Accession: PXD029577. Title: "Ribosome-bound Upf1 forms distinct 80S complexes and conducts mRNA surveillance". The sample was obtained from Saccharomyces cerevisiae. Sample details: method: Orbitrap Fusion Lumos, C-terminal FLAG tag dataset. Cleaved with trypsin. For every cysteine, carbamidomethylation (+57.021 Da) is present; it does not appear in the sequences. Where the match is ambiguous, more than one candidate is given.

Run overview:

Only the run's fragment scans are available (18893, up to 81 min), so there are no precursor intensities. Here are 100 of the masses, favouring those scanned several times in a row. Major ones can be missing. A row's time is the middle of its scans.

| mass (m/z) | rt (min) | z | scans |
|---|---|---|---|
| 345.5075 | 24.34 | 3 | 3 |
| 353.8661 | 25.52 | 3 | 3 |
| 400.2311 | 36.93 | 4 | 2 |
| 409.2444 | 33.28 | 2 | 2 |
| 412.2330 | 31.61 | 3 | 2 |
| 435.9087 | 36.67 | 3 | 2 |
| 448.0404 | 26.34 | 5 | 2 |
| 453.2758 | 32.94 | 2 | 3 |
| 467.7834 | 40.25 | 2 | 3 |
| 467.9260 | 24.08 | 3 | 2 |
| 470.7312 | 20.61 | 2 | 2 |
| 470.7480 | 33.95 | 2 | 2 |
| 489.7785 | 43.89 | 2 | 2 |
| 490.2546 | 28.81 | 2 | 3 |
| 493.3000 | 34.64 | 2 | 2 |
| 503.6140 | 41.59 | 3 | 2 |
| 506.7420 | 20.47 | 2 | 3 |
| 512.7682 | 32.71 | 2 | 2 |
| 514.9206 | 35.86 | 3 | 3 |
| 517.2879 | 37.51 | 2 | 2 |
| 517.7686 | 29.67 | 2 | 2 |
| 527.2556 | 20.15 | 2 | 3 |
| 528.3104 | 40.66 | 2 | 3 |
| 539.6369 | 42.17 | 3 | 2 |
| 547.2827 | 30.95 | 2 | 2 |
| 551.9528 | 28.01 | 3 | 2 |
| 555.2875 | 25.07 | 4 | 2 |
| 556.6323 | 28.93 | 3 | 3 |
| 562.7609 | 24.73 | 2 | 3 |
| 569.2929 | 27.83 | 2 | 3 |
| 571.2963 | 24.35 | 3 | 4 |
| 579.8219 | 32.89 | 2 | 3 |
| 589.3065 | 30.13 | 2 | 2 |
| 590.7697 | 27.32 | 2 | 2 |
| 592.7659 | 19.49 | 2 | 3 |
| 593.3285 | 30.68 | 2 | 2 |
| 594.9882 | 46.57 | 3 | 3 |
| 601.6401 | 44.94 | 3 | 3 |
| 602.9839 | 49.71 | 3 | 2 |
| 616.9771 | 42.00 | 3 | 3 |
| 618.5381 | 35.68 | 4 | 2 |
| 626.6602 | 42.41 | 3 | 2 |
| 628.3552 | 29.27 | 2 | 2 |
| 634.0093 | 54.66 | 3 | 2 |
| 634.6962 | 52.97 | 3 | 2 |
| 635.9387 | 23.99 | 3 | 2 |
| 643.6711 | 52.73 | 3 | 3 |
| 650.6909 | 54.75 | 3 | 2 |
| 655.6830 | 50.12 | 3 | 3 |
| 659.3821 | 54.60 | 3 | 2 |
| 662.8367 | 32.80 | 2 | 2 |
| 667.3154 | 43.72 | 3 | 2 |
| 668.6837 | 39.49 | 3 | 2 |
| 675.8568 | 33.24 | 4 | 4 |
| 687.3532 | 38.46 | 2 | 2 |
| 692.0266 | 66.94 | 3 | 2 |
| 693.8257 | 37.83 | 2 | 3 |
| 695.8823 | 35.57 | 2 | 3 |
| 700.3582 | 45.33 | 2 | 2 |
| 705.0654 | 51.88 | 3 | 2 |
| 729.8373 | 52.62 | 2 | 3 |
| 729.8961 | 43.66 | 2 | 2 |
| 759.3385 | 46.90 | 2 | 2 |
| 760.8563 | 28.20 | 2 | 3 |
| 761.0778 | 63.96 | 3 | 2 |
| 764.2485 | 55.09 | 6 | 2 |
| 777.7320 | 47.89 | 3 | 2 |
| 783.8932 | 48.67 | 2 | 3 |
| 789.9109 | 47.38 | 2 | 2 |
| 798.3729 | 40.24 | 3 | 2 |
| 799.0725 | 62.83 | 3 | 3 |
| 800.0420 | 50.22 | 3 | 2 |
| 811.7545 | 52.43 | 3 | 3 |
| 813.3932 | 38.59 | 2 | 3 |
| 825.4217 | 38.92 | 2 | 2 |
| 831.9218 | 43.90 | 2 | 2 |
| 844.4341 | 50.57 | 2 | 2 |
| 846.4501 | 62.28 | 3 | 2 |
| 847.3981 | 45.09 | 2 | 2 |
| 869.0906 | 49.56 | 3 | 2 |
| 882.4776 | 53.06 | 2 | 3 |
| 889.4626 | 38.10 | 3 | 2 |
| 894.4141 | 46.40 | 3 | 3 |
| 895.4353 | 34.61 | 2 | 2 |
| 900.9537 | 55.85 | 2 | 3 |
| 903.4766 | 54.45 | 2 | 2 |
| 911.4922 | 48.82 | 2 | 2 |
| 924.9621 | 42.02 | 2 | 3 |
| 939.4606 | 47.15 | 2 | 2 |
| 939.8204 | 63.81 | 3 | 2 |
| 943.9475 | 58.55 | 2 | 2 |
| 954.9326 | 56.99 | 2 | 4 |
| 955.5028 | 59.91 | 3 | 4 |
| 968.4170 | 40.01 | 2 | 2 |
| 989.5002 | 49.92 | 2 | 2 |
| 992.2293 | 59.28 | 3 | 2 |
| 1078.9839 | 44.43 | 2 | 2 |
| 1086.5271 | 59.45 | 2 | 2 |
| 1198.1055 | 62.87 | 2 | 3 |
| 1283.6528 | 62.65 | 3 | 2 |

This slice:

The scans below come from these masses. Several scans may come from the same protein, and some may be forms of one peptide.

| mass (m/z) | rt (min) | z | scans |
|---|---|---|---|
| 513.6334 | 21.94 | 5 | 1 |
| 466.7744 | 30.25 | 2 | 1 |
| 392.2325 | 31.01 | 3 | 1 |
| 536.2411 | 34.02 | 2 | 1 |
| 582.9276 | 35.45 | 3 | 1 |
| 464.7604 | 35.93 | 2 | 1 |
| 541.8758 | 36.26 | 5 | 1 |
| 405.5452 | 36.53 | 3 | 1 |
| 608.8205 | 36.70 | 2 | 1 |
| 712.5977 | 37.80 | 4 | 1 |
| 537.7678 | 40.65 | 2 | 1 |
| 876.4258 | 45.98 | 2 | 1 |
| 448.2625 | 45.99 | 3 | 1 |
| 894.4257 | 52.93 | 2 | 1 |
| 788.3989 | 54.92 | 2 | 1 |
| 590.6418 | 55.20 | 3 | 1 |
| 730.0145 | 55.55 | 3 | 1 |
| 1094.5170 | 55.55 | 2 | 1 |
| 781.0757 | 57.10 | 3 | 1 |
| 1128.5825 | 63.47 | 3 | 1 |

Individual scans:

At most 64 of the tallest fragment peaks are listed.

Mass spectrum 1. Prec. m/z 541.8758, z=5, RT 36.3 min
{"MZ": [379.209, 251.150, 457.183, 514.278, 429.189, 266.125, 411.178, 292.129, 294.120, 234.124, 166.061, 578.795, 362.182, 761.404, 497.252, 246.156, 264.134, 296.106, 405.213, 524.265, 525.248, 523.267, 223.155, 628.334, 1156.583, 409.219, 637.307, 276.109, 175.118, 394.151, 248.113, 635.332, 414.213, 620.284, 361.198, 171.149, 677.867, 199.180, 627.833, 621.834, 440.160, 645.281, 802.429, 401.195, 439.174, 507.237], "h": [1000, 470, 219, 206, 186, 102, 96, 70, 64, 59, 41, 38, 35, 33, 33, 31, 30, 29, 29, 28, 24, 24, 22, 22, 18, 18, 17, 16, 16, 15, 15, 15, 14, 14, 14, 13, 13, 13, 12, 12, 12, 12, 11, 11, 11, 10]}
Assignments: {"175.12": "y1", "246.16": "y2", "405.21": "b3", "409.22": "y3", "523.27": "y4", "578.80": "b9++", "620.28": "y5-NH3", "635.33": "b10++", "637.31": "y5", "802.43": "b6", "1156.58": "b9"}
Potential peptides:
1. FKELFHPEQLINGKEDAANNYAR as its M+1 isotope	fair
2. FKELFHPEQLIN[+0.9840]GKEDAANNYAR	speculative

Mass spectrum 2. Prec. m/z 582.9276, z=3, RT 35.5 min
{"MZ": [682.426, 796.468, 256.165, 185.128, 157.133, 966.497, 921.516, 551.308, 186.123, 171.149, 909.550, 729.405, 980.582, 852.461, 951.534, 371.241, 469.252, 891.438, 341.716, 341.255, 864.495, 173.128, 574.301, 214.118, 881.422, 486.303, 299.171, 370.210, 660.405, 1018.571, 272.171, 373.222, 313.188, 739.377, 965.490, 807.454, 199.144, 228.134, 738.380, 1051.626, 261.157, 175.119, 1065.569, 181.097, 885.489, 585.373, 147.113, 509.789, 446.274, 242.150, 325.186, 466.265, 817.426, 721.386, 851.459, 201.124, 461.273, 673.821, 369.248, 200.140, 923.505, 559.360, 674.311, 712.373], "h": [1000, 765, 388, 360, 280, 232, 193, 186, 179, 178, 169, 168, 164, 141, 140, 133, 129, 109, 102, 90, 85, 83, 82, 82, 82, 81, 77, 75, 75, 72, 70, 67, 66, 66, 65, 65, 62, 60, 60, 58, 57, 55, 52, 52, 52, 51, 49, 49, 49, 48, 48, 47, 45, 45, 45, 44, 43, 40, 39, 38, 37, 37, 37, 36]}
Assignments: {"175.12": "y1", "228.13": "a3"}
Potential peptides:
1. APSIYTEASFENM[+15.9949]DR	speculative
2. SDSHEDQSKSNSNRR	speculative
Apparently also in the isolation window: LAAINPVLTPR (2+), giving b2 185.13, b3 256.17, y2 272.17, b4 369.25, y3 373.22, y4 486.30, y5 585.37, y6 682.43, y7 796.47, y8 909.55, y10 1051.63

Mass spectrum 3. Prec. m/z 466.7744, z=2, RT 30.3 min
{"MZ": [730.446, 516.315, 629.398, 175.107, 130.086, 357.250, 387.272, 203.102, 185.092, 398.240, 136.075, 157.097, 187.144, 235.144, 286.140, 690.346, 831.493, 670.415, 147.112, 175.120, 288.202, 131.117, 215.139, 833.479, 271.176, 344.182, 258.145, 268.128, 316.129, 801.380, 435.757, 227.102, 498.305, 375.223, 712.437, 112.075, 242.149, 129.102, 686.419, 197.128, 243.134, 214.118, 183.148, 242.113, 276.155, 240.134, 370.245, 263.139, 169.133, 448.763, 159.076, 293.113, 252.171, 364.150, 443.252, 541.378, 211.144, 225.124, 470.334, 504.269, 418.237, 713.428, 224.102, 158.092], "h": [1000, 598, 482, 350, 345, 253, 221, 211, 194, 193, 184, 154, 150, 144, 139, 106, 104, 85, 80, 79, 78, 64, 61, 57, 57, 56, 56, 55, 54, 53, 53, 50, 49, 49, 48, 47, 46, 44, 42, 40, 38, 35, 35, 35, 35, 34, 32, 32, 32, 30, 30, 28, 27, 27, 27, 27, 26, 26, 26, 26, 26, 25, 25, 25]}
Assignments: {"158.09": "y1-NH3", "175.11": "a2", "175.12": "y1", "185.09": "b2-H2O", "187.14": "internal-TL-CO", "197.13": "internal-TL-H2O", "203.10": "b2", "215.14": "internal-TL", "225.12": "internal-LE-H2O", "243.13": "internal-LE", "271.18": "y2-NH3", "276.16": "a3", "286.14": "b3-H2O", "288.20": "y2", "344.18": "internal-TLE", "370.25": "y3-NH3", "387.27": "y3", "443.25": "internal-TLEV", "498.31": "y4-H2O", "516.32": "y4", "629.40": "y5", "712.44": "y6-H2O", "730.45": "y6", "831.49": "y7"}
Potential peptides:
1. TTTLEVLR	firm

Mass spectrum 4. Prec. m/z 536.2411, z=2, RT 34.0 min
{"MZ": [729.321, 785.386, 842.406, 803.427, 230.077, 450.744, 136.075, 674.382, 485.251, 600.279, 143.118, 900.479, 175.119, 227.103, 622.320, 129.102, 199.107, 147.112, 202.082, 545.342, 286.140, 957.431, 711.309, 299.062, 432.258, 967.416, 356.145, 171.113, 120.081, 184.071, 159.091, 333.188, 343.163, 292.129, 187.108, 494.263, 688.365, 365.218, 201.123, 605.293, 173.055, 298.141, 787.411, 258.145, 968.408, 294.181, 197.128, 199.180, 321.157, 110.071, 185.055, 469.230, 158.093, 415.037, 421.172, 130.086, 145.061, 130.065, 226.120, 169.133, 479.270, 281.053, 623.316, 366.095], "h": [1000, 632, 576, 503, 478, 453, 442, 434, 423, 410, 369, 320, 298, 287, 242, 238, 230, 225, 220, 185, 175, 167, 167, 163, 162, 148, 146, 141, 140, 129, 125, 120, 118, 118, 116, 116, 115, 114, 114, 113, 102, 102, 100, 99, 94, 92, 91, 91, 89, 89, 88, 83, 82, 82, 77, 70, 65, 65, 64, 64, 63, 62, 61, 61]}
Assignments: {"120.08": "Imm-F", "136.08": "Imm-Y", "158.09": "y1-NH3", "175.12": "y1", "202.08": "a2", "230.08": "b2", "292.13": "y4-NH3++", "321.16": "y2-NH3", "343.16": "b3", "485.25": "y3", "600.28": "y4", "711.31": "y5-H2O", "729.32": "y5", "842.41": "y6", "957.43": "y7"}
Potential peptides:
1. NDIEDFYR	firm

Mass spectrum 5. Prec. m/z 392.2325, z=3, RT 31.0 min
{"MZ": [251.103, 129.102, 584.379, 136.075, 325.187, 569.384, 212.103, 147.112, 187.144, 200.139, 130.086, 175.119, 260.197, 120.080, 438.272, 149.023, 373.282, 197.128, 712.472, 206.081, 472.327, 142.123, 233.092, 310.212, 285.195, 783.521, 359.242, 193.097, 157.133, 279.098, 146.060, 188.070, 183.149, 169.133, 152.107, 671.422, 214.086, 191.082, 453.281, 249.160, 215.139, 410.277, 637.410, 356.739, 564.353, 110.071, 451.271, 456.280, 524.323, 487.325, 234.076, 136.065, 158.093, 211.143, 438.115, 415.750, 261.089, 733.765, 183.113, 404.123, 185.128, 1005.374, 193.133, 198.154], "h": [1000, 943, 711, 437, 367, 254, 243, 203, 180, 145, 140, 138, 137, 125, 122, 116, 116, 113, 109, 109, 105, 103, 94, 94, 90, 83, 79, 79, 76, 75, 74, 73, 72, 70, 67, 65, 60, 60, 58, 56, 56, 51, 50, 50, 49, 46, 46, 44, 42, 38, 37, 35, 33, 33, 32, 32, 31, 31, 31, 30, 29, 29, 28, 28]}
Assignments: {"129.10": "y1-H2O", "130.09": "y1-NH3", "136.08": "Imm-Y", "147.11": "y1", "157.13": "internal-LA-CO", "185.13": "internal-LA", "187.14": "y3++", "200.14": "internal-AK", "212.10": "internal-PN", "251.10": "a2", "260.20": "y2", "261.09": "b2-H2O", "279.10": "b2", "325.19": "internal-PNI", "356.74": "y6++", "373.28": "y3", "410.28": "internal-LAKP", "438.27": "internal-PNIL", "453.28": "internal-KPNI", "487.33": "y4", "584.38": "y5", "712.47": "y6"}
Potential peptides:
1. DYLAKPNILK	firm

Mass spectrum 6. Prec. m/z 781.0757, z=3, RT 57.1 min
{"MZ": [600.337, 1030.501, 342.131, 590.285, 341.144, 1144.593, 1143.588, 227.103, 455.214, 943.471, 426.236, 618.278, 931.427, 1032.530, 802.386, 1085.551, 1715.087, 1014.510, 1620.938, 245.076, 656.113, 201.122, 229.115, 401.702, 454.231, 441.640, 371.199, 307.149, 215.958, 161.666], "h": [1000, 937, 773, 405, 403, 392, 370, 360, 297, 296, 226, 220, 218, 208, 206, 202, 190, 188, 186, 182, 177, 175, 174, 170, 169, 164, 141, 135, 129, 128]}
Assignments: {"341.14": "internal-PEN", "454.23": "internal-PENI", "455.21": "internal-EVPE", "600.34": "y5", "802.39": "b8", "943.47": "y8", "1014.51": "y9", "1030.50": "b10", "1085.55": "y10", "1143.59": "b11", "1144.59": "b11 iso1"}
Potential peptides:
1. VPGFLGACLDIIAADEVPENIK	good

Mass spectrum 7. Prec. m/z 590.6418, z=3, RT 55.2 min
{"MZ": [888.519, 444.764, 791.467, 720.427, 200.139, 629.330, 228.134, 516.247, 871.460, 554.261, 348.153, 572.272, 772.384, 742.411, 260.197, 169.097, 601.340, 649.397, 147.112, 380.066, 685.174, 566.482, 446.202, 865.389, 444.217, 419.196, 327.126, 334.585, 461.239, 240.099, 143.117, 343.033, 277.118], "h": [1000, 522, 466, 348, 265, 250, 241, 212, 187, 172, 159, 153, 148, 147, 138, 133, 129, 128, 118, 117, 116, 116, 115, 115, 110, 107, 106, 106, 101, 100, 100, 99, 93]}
Assignments: {"147.11": "y1", "169.10": "internal-PA", "200.14": "a2", "228.13": "b2", "260.20": "y2", "277.12": "internal-EF", "348.15": "internal-AEF", "444.76": "y8++", "461.24": "internal-AEFI", "516.25": "internal-PAAEF", "554.26": "b5-H2O", "572.27": "b5", "629.33": "internal-PAAEFI", "649.40": "y5", "720.43": "y6", "791.47": "y7", "865.39": "b7-NH3", "888.52": "y8"}
Potential peptides:
1. NLEQSFYPAAEFILK	firm

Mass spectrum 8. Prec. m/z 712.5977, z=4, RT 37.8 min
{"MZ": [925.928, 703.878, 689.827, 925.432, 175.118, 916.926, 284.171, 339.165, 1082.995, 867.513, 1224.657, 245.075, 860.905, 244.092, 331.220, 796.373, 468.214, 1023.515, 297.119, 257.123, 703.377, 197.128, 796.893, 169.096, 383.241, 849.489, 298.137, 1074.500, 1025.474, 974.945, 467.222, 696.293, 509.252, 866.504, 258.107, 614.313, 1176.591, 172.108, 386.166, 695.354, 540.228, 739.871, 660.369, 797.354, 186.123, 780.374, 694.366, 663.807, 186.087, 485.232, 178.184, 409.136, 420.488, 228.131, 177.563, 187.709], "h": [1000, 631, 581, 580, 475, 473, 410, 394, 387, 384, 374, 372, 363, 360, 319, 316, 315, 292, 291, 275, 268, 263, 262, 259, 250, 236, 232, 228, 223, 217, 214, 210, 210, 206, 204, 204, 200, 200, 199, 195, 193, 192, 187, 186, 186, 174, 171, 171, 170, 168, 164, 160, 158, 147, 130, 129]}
Assignments: {"175.12": "y1", "331.22": "y2", "339.17": "b3-NH3", "467.22": "y7++", "468.21": "b4-NH3", "485.23": "b4", "689.83": "y11++", "780.37": "b7-H2O", "796.37": "y13++", "860.91": "y14++", "916.93": "y15-NH3++", "925.43": "y15++", "925.93": "y15++ iso1", "974.95": "y16++", "1025.47": "y17++", "1074.50": "y18-NH3++", "1083.00": "y18++"}
Potential peptides:
1. QLNEVVDTVEENVSTEKEQETDRR	good

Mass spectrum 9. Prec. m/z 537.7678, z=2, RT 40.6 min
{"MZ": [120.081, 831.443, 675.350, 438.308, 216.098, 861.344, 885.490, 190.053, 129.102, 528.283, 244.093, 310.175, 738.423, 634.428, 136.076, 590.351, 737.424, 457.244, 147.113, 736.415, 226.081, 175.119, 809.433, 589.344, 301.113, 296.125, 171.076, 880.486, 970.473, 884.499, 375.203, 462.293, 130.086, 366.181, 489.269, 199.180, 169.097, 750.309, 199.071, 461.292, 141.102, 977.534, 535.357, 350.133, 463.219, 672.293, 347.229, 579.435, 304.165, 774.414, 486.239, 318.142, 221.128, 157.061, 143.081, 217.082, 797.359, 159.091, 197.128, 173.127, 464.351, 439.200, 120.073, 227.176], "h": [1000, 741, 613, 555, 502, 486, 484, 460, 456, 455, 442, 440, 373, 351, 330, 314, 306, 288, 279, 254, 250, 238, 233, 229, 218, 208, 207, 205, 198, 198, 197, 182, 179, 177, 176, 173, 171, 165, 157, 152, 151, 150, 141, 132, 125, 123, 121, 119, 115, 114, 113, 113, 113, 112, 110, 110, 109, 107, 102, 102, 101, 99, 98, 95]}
Assignments: {"120.08": "Imm-F", "129.10": "y1-H2O", "130.09": "y1-NH3", "136.08": "Imm-Y", "147.11": "y1", "216.10": "a2", "226.08": "b2-H2O", "244.09": "b2", "301.11": "b3", "304.17": "internal-GVF", "310.18": "y2", "366.18": "internal-FAF", "375.20": "internal-GVFA", "457.24": "y3", "528.28": "y4", "675.35": "y5", "774.41": "y6", "831.44": "y7"}
Potential peptides:
1. NEGVFAFYK	firm

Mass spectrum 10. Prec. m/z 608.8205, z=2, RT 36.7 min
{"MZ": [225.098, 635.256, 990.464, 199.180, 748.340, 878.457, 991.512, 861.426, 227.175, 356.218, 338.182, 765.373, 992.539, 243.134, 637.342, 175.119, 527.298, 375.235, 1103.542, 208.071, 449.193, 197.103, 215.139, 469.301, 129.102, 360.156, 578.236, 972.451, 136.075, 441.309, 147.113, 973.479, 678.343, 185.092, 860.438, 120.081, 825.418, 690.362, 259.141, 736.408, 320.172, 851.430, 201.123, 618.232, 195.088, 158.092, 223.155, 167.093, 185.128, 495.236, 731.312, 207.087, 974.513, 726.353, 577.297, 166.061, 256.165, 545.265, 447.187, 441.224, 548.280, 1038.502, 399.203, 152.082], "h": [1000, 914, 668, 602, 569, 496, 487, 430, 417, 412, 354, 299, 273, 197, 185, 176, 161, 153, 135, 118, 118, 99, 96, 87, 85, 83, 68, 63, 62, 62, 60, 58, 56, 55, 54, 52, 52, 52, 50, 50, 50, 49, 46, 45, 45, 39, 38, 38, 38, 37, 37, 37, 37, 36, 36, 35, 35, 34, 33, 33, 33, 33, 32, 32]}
Assignments: {"158.09": "y1-NH3", "175.12": "y1", "199.18": "a2", "215.14": "internal-LE-CO", "227.18": "b2", "243.13": "internal-LE", "356.22": "b3", "441.31": "a4", "449.19": "y3", "469.30": "b4", "578.24": "y4", "618.23": "y5-NH3", "635.26": "y5", "731.31": "y6-NH3", "748.34": "y6", "861.43": "y7", "972.45": "y8-H2O", "990.46": "y8", "1103.54": "y9"}
Potential peptides:
1. ILELIGECNR	firm

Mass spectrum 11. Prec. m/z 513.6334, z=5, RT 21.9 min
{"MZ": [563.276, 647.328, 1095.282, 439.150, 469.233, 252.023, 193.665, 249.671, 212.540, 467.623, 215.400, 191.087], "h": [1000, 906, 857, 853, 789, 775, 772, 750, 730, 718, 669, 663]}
Assignments: {"469.23": "y8++", "563.28": "y10++"}
Potential peptides:
1. LTDHSGEYFTSNSTSSLNHHSSR	tentative

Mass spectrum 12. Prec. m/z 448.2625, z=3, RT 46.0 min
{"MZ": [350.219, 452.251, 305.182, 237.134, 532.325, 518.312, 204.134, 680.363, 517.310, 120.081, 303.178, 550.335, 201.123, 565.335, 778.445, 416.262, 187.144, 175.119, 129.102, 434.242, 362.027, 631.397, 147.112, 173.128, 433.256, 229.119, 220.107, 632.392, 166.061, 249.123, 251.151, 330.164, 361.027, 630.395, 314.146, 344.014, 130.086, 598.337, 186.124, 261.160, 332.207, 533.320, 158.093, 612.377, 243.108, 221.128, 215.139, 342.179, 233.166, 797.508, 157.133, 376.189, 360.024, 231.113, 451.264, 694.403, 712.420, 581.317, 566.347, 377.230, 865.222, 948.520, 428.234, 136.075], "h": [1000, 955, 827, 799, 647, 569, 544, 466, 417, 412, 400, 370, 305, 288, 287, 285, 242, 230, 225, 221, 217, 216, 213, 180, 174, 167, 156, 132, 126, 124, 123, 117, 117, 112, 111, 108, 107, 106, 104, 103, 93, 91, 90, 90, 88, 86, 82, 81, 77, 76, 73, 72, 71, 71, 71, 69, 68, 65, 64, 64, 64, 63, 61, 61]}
Assignments: {"120.08": "Imm-F", "129.10": "y1-H2O", "130.09": "y1-NH3", "147.11": "y1", "173.13": "internal-VT-CO", "186.12": "y2-H2O", "187.14": "internal-TL-CO", "201.12": "internal-VT", "204.13": "y2", "215.14": "internal-TL", "221.13": "internal-FT-CO", "229.12": "internal-LD", "231.11": "internal-FT-H2O", "233.17": "internal-IF-CO", "237.13": "b2", "249.12": "internal-FT", "251.15": "internal-HL", "261.16": "internal-IF", "305.18": "y3", "330.16": "internal-TLD", "350.22": "b3", "376.19": "internal-DIF", "434.24": "y4-H2O", "451.26": "internal-HLVT", "452.25": "y4", "532.33": "b5-H2O", "550.34": "b5", "565.34": "y5", "680.36": "y6", "778.45": "b7"}
Potential peptides:
1. VHLVTLDIFTGK	firm

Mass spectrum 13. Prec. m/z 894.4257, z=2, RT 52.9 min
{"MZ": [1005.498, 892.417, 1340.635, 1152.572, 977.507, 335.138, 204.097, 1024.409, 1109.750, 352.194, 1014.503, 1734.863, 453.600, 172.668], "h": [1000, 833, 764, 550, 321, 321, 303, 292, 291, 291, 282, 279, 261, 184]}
Assignments: {"204.10": "y2", "335.14": "y3", "352.19": "b3", "892.42": "b8", "977.51": "a9", "1005.50": "b9", "1152.57": "b10", "1340.64": "b12"}
Potential peptides:
1. HLTPADQELFMGIMNA	good

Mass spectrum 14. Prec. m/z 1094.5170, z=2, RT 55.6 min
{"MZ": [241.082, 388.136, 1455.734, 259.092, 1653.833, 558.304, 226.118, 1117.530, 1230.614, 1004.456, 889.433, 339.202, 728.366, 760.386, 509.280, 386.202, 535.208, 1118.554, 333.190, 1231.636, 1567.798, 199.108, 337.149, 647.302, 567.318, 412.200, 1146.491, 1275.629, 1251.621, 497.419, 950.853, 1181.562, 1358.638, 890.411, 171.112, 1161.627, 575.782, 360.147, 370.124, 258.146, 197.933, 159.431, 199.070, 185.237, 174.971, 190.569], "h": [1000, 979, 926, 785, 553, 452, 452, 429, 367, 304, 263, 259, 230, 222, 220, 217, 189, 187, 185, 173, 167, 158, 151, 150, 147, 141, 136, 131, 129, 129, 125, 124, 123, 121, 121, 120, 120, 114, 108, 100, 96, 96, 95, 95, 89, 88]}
Assignments: {"171.11": "internal-PT-CO", "199.11": "internal-PT", "226.12": "internal-PQ", "241.08": "b2-H2O", "258.15": "y2-NH3", "259.09": "b2", "339.20": "internal-PQL", "370.12": "b3-H2O", "386.20": "y3-NH3", "388.14": "b3", "535.21": "b4", "567.32": "internal-PQLLD", "647.30": "y5", "728.37": "y12++", "760.39": "y6", "889.43": "y7", "1004.46": "y8", "1117.53": "y9", "1230.61": "y10", "1455.73": "y12", "1653.83": "y14"}
Potential peptides:
1. [+42.0106]-SEEFPTPQLLDELEDQQK	firm

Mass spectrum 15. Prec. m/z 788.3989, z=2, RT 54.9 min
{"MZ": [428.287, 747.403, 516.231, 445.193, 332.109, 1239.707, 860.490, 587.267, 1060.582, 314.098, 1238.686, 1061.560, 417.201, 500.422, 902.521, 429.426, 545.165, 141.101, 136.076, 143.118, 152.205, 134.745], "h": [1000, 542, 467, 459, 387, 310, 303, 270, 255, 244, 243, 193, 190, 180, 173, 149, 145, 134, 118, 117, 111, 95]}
Assignments: {"314.10": "b3-H2O", "332.11": "b3", "417.20": "a4", "428.29": "y4", "445.19": "b4", "516.23": "b5", "587.27": "b6", "747.40": "y7", "860.49": "y8"}
Potential peptides:
1. [+42.0106]-SSDLAAELGFDPALK	firm

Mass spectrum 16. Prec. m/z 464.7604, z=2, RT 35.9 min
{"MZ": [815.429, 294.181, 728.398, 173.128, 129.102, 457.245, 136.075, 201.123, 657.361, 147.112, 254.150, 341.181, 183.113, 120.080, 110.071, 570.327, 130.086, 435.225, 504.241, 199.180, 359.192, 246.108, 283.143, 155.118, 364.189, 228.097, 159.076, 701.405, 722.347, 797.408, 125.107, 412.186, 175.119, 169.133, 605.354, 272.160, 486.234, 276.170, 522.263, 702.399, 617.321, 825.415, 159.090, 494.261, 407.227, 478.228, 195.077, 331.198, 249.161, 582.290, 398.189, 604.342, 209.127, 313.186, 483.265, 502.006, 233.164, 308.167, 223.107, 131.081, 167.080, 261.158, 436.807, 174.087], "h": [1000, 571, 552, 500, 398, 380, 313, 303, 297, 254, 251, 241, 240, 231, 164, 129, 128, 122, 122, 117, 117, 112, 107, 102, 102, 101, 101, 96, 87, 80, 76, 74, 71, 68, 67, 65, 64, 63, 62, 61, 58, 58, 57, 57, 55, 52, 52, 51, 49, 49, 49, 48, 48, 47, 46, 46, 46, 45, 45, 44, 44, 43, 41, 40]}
Assignments: {"120.08": "Imm-F", "129.10": "y1-H2O", "130.09": "y1-NH3", "131.08": "internal-SA-CO", "136.08": "Imm-Y", "147.11": "y1", "159.08": "internal-SA", "173.13": "a2", "183.11": "b2-H2O", "201.12": "b2", "228.10": "internal-SAS-H2O", "246.11": "internal-SAS", "254.15": "b3-H2O", "272.16": "b3", "276.17": "y2-H2O", "294.18": "y2", "331.20": "a4", "341.18": "b4-H2O", "359.19": "b4", "364.19": "internal-SLY", "435.23": "internal-ASLY", "457.25": "y3", "570.33": "y4", "657.36": "y5", "728.40": "y6", "815.43": "y7"}
Potential peptides:
1. LSASLYFK	firm

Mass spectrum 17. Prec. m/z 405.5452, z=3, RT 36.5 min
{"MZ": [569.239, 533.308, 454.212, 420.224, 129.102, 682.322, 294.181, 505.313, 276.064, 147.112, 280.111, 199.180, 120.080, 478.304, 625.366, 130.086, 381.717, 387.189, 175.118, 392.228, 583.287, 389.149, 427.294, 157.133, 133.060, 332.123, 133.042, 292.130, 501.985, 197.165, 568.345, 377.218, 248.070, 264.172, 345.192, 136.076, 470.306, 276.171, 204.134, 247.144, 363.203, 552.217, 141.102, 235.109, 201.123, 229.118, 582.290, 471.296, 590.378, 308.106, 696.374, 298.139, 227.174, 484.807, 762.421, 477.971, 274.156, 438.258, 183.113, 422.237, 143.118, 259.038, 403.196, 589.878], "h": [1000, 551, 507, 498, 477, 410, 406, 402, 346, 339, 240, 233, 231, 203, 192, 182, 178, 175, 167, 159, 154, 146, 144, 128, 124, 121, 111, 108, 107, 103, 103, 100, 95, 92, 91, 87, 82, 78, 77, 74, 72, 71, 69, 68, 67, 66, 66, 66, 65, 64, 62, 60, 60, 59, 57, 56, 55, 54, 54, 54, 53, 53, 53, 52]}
Assignments: {"120.08": "Imm-F", "129.10": "y1-H2O", "130.09": "y1-NH3", "133.04": "Imm-C(cam)", "136.08": "Imm-Y", "147.11": "y1", "199.18": "internal-IL-CO", "201.12": "internal-LD-CO", "227.17": "internal-IL", "229.12": "internal-LD", "235.11": "internal-YA", "248.07": "internal-DC-CO", "264.17": "a2", "274.16": "b2-H2O", "276.06": "internal-DC", "276.17": "y2-H2O", "280.11": "internal-CF-CO", "292.13": "internal-YAG", "294.18": "y2", "308.11": "internal-CF", "345.19": "b3-H2O", "363.20": "b3", "389.15": "internal-LDC", "392.23": "a4", "403.20": "b4-NH3", "420.22": "b4", "454.21": "y3", "505.31": "a5", "533.31": "b5", "552.22": "y4-NH3", "569.24": "y4", "682.32": "y5"}
Potential peptides:
1. KYAGILDCFK	firm

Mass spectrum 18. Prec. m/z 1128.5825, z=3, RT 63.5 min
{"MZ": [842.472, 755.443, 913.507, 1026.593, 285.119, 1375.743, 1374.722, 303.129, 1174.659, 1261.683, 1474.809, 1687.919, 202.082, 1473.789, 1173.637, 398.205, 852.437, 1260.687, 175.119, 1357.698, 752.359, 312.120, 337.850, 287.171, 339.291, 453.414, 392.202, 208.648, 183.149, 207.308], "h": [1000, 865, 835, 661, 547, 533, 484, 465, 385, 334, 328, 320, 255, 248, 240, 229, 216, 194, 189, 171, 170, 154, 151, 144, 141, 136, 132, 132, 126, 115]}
Assignments: {"175.12": "y1", "202.08": "b2", "285.12": "b3-H2O", "303.13": "b3", "398.21": "b4-H2O", "752.36": "internal-PLSQYY", "755.44": "y6", "842.47": "y7", "913.51": "y8", "1026.59": "y9", "1260.69": "y11", "1357.70": "y12-NH3", "1374.72": "y12"}
Potential peptides:
1. SNTLPLSQYYVCGLTGGVVNSFLASPIEQIR	good

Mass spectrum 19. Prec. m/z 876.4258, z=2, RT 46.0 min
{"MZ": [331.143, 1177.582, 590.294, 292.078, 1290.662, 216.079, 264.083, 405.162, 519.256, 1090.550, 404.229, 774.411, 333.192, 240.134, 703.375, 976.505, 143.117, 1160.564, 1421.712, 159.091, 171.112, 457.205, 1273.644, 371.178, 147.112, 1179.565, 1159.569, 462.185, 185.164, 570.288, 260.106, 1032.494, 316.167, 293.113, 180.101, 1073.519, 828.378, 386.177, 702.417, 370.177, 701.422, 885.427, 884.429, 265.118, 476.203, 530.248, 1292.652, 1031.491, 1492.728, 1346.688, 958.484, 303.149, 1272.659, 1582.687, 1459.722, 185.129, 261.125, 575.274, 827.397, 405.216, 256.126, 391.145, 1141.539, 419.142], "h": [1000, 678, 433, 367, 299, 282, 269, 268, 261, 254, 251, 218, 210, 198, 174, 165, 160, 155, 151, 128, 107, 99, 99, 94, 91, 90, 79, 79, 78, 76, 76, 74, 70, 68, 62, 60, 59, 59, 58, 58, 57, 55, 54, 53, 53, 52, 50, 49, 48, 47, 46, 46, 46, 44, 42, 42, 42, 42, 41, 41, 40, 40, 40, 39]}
Assignments: {"143.12": "a2", "147.11": "y1", "159.09": "Imm-W", "171.11": "b2", "185.13": "internal-AI", "260.11": "internal-VC", "264.08": "internal-CM-CO", "292.08": "internal-CM", "303.15": "a3", "316.17": "y2-NH3", "331.14": "b3", "333.19": "y2", "391.15": "internal-VCM", "404.23": "y3", "405.16": "internal-CML", "462.19": "b4", "519.26": "y4", "575.27": "b5", "590.29": "y5", "703.38": "y6", "774.41": "y7", "958.48": "y9-H2O", "976.51": "y9", "1073.52": "y10-NH3", "1090.55": "y10", "1159.57": "y11-H2O", "1160.56": "y11-NH3", "1177.58": "y11", "1272.66": "y12-H2O", "1273.64": "y12-NH3", "1290.66": "y12", "1421.71": "y13"}
Potential peptides:
1. AVCMLSNTTAIADAWK	firm

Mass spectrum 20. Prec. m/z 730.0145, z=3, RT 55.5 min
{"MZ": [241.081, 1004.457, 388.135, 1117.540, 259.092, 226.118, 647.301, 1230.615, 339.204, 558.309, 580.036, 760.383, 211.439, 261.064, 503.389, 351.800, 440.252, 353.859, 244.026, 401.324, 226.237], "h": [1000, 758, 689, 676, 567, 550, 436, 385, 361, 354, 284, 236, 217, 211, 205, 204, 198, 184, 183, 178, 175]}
Same neutral mass as scan 14, in a different charge state and at about the same time. The peaks in common include that scan's b2, b3, y5, y6, y8, y9 and y10.
Assignments: {"226.12": "internal-PQ", "241.08": "b2-H2O", "259.09": "b2", "339.20": "internal-PQL", "388.14": "b3", "440.25": "internal-TPQL", "647.30": "y5", "760.38": "y6", "1004.46": "y8", "1117.54": "y9", "1230.62": "y10"}
Potential peptides:
1. [+42.0106]-SEEFPTPQLLDELEDQQK	good

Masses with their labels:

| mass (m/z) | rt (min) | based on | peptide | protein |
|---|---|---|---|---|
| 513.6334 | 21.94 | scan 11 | LTDHSGEYFTSNSTSSLNHHSSR (uncertain) | PPZ1, if the peptide is right |
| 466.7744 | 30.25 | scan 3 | TTTLEVLR | YMC2 |
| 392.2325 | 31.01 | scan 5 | DYLAKPNILK | MRP7 |
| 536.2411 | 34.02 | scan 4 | NDIEDFYR | NMD5 |
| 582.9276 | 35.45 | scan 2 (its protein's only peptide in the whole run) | APSIYTEASFENM[+15.9949]DR (only a guess) | SPC98, if the peptide is right (rests on one peptide) |
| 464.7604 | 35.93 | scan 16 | LSASLYFK | NMD5 |
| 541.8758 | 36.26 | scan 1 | FKELFHPEQLINGKEDAANNYAR as its M+1 isotope (uncertain) | TUB3 |
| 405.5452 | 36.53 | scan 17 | KYAGILDCFK | PET9 |
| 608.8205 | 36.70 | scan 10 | ILELIGECNR | NMD5 |
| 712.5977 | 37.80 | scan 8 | QLNEVVDTVEENVSTEKEQETDRR | RSM22 |
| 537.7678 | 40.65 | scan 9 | NEGVFAFYK | YMC2 |
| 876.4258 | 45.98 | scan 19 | AVCMLSNTTAIADAWK | TUB3 |
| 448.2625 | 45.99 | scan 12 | VHLVTLDIFTGK | ANB1 |
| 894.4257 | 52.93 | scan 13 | HLTPADQELFMGIMNA | NMD5 |
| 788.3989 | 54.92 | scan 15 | [+42.0106]-SSDLAAELGFDPALK | SUI3 |
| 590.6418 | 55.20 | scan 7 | NLEQSFYPAAEFILK | NMD5 |
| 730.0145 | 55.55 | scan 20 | [+42.0106]-SEEFPTPQLLDELEDQQK | YMC2 |
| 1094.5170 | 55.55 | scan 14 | [+42.0106]-SEEFPTPQLLDELEDQQK | YMC2 |
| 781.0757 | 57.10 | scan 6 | VPGFLGACLDIIAADEVPENIK | NMD5 |
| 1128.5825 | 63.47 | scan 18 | SNTLPLSQYYVCGLTGGVVNSFLASPIEQIR | YMC2 |

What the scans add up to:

- Scans 1 and 19: 2 peptides of Tubulin alpha-3 chain (TUB3, P09734). These scans cover residues 84-106 and 375-390 of its 445 residues.
- Scans 3, 9, 14, 18 and 20: 4 peptides of Carrier protein YMC2, mitochondrial (YMC2, P38087). These scans cover residues 2-19, 69-76, 81-89 and 137-167 of its 329 residues.
- Scans 4, 6, 7, 10, 13 and 16: 6 peptides of Nonsense-mediated mRNA decay protein 5 (NMD5, P46970). These scans cover residues 34-63, 670-692, 715-724 and 1033-1048 of its 1048 residues.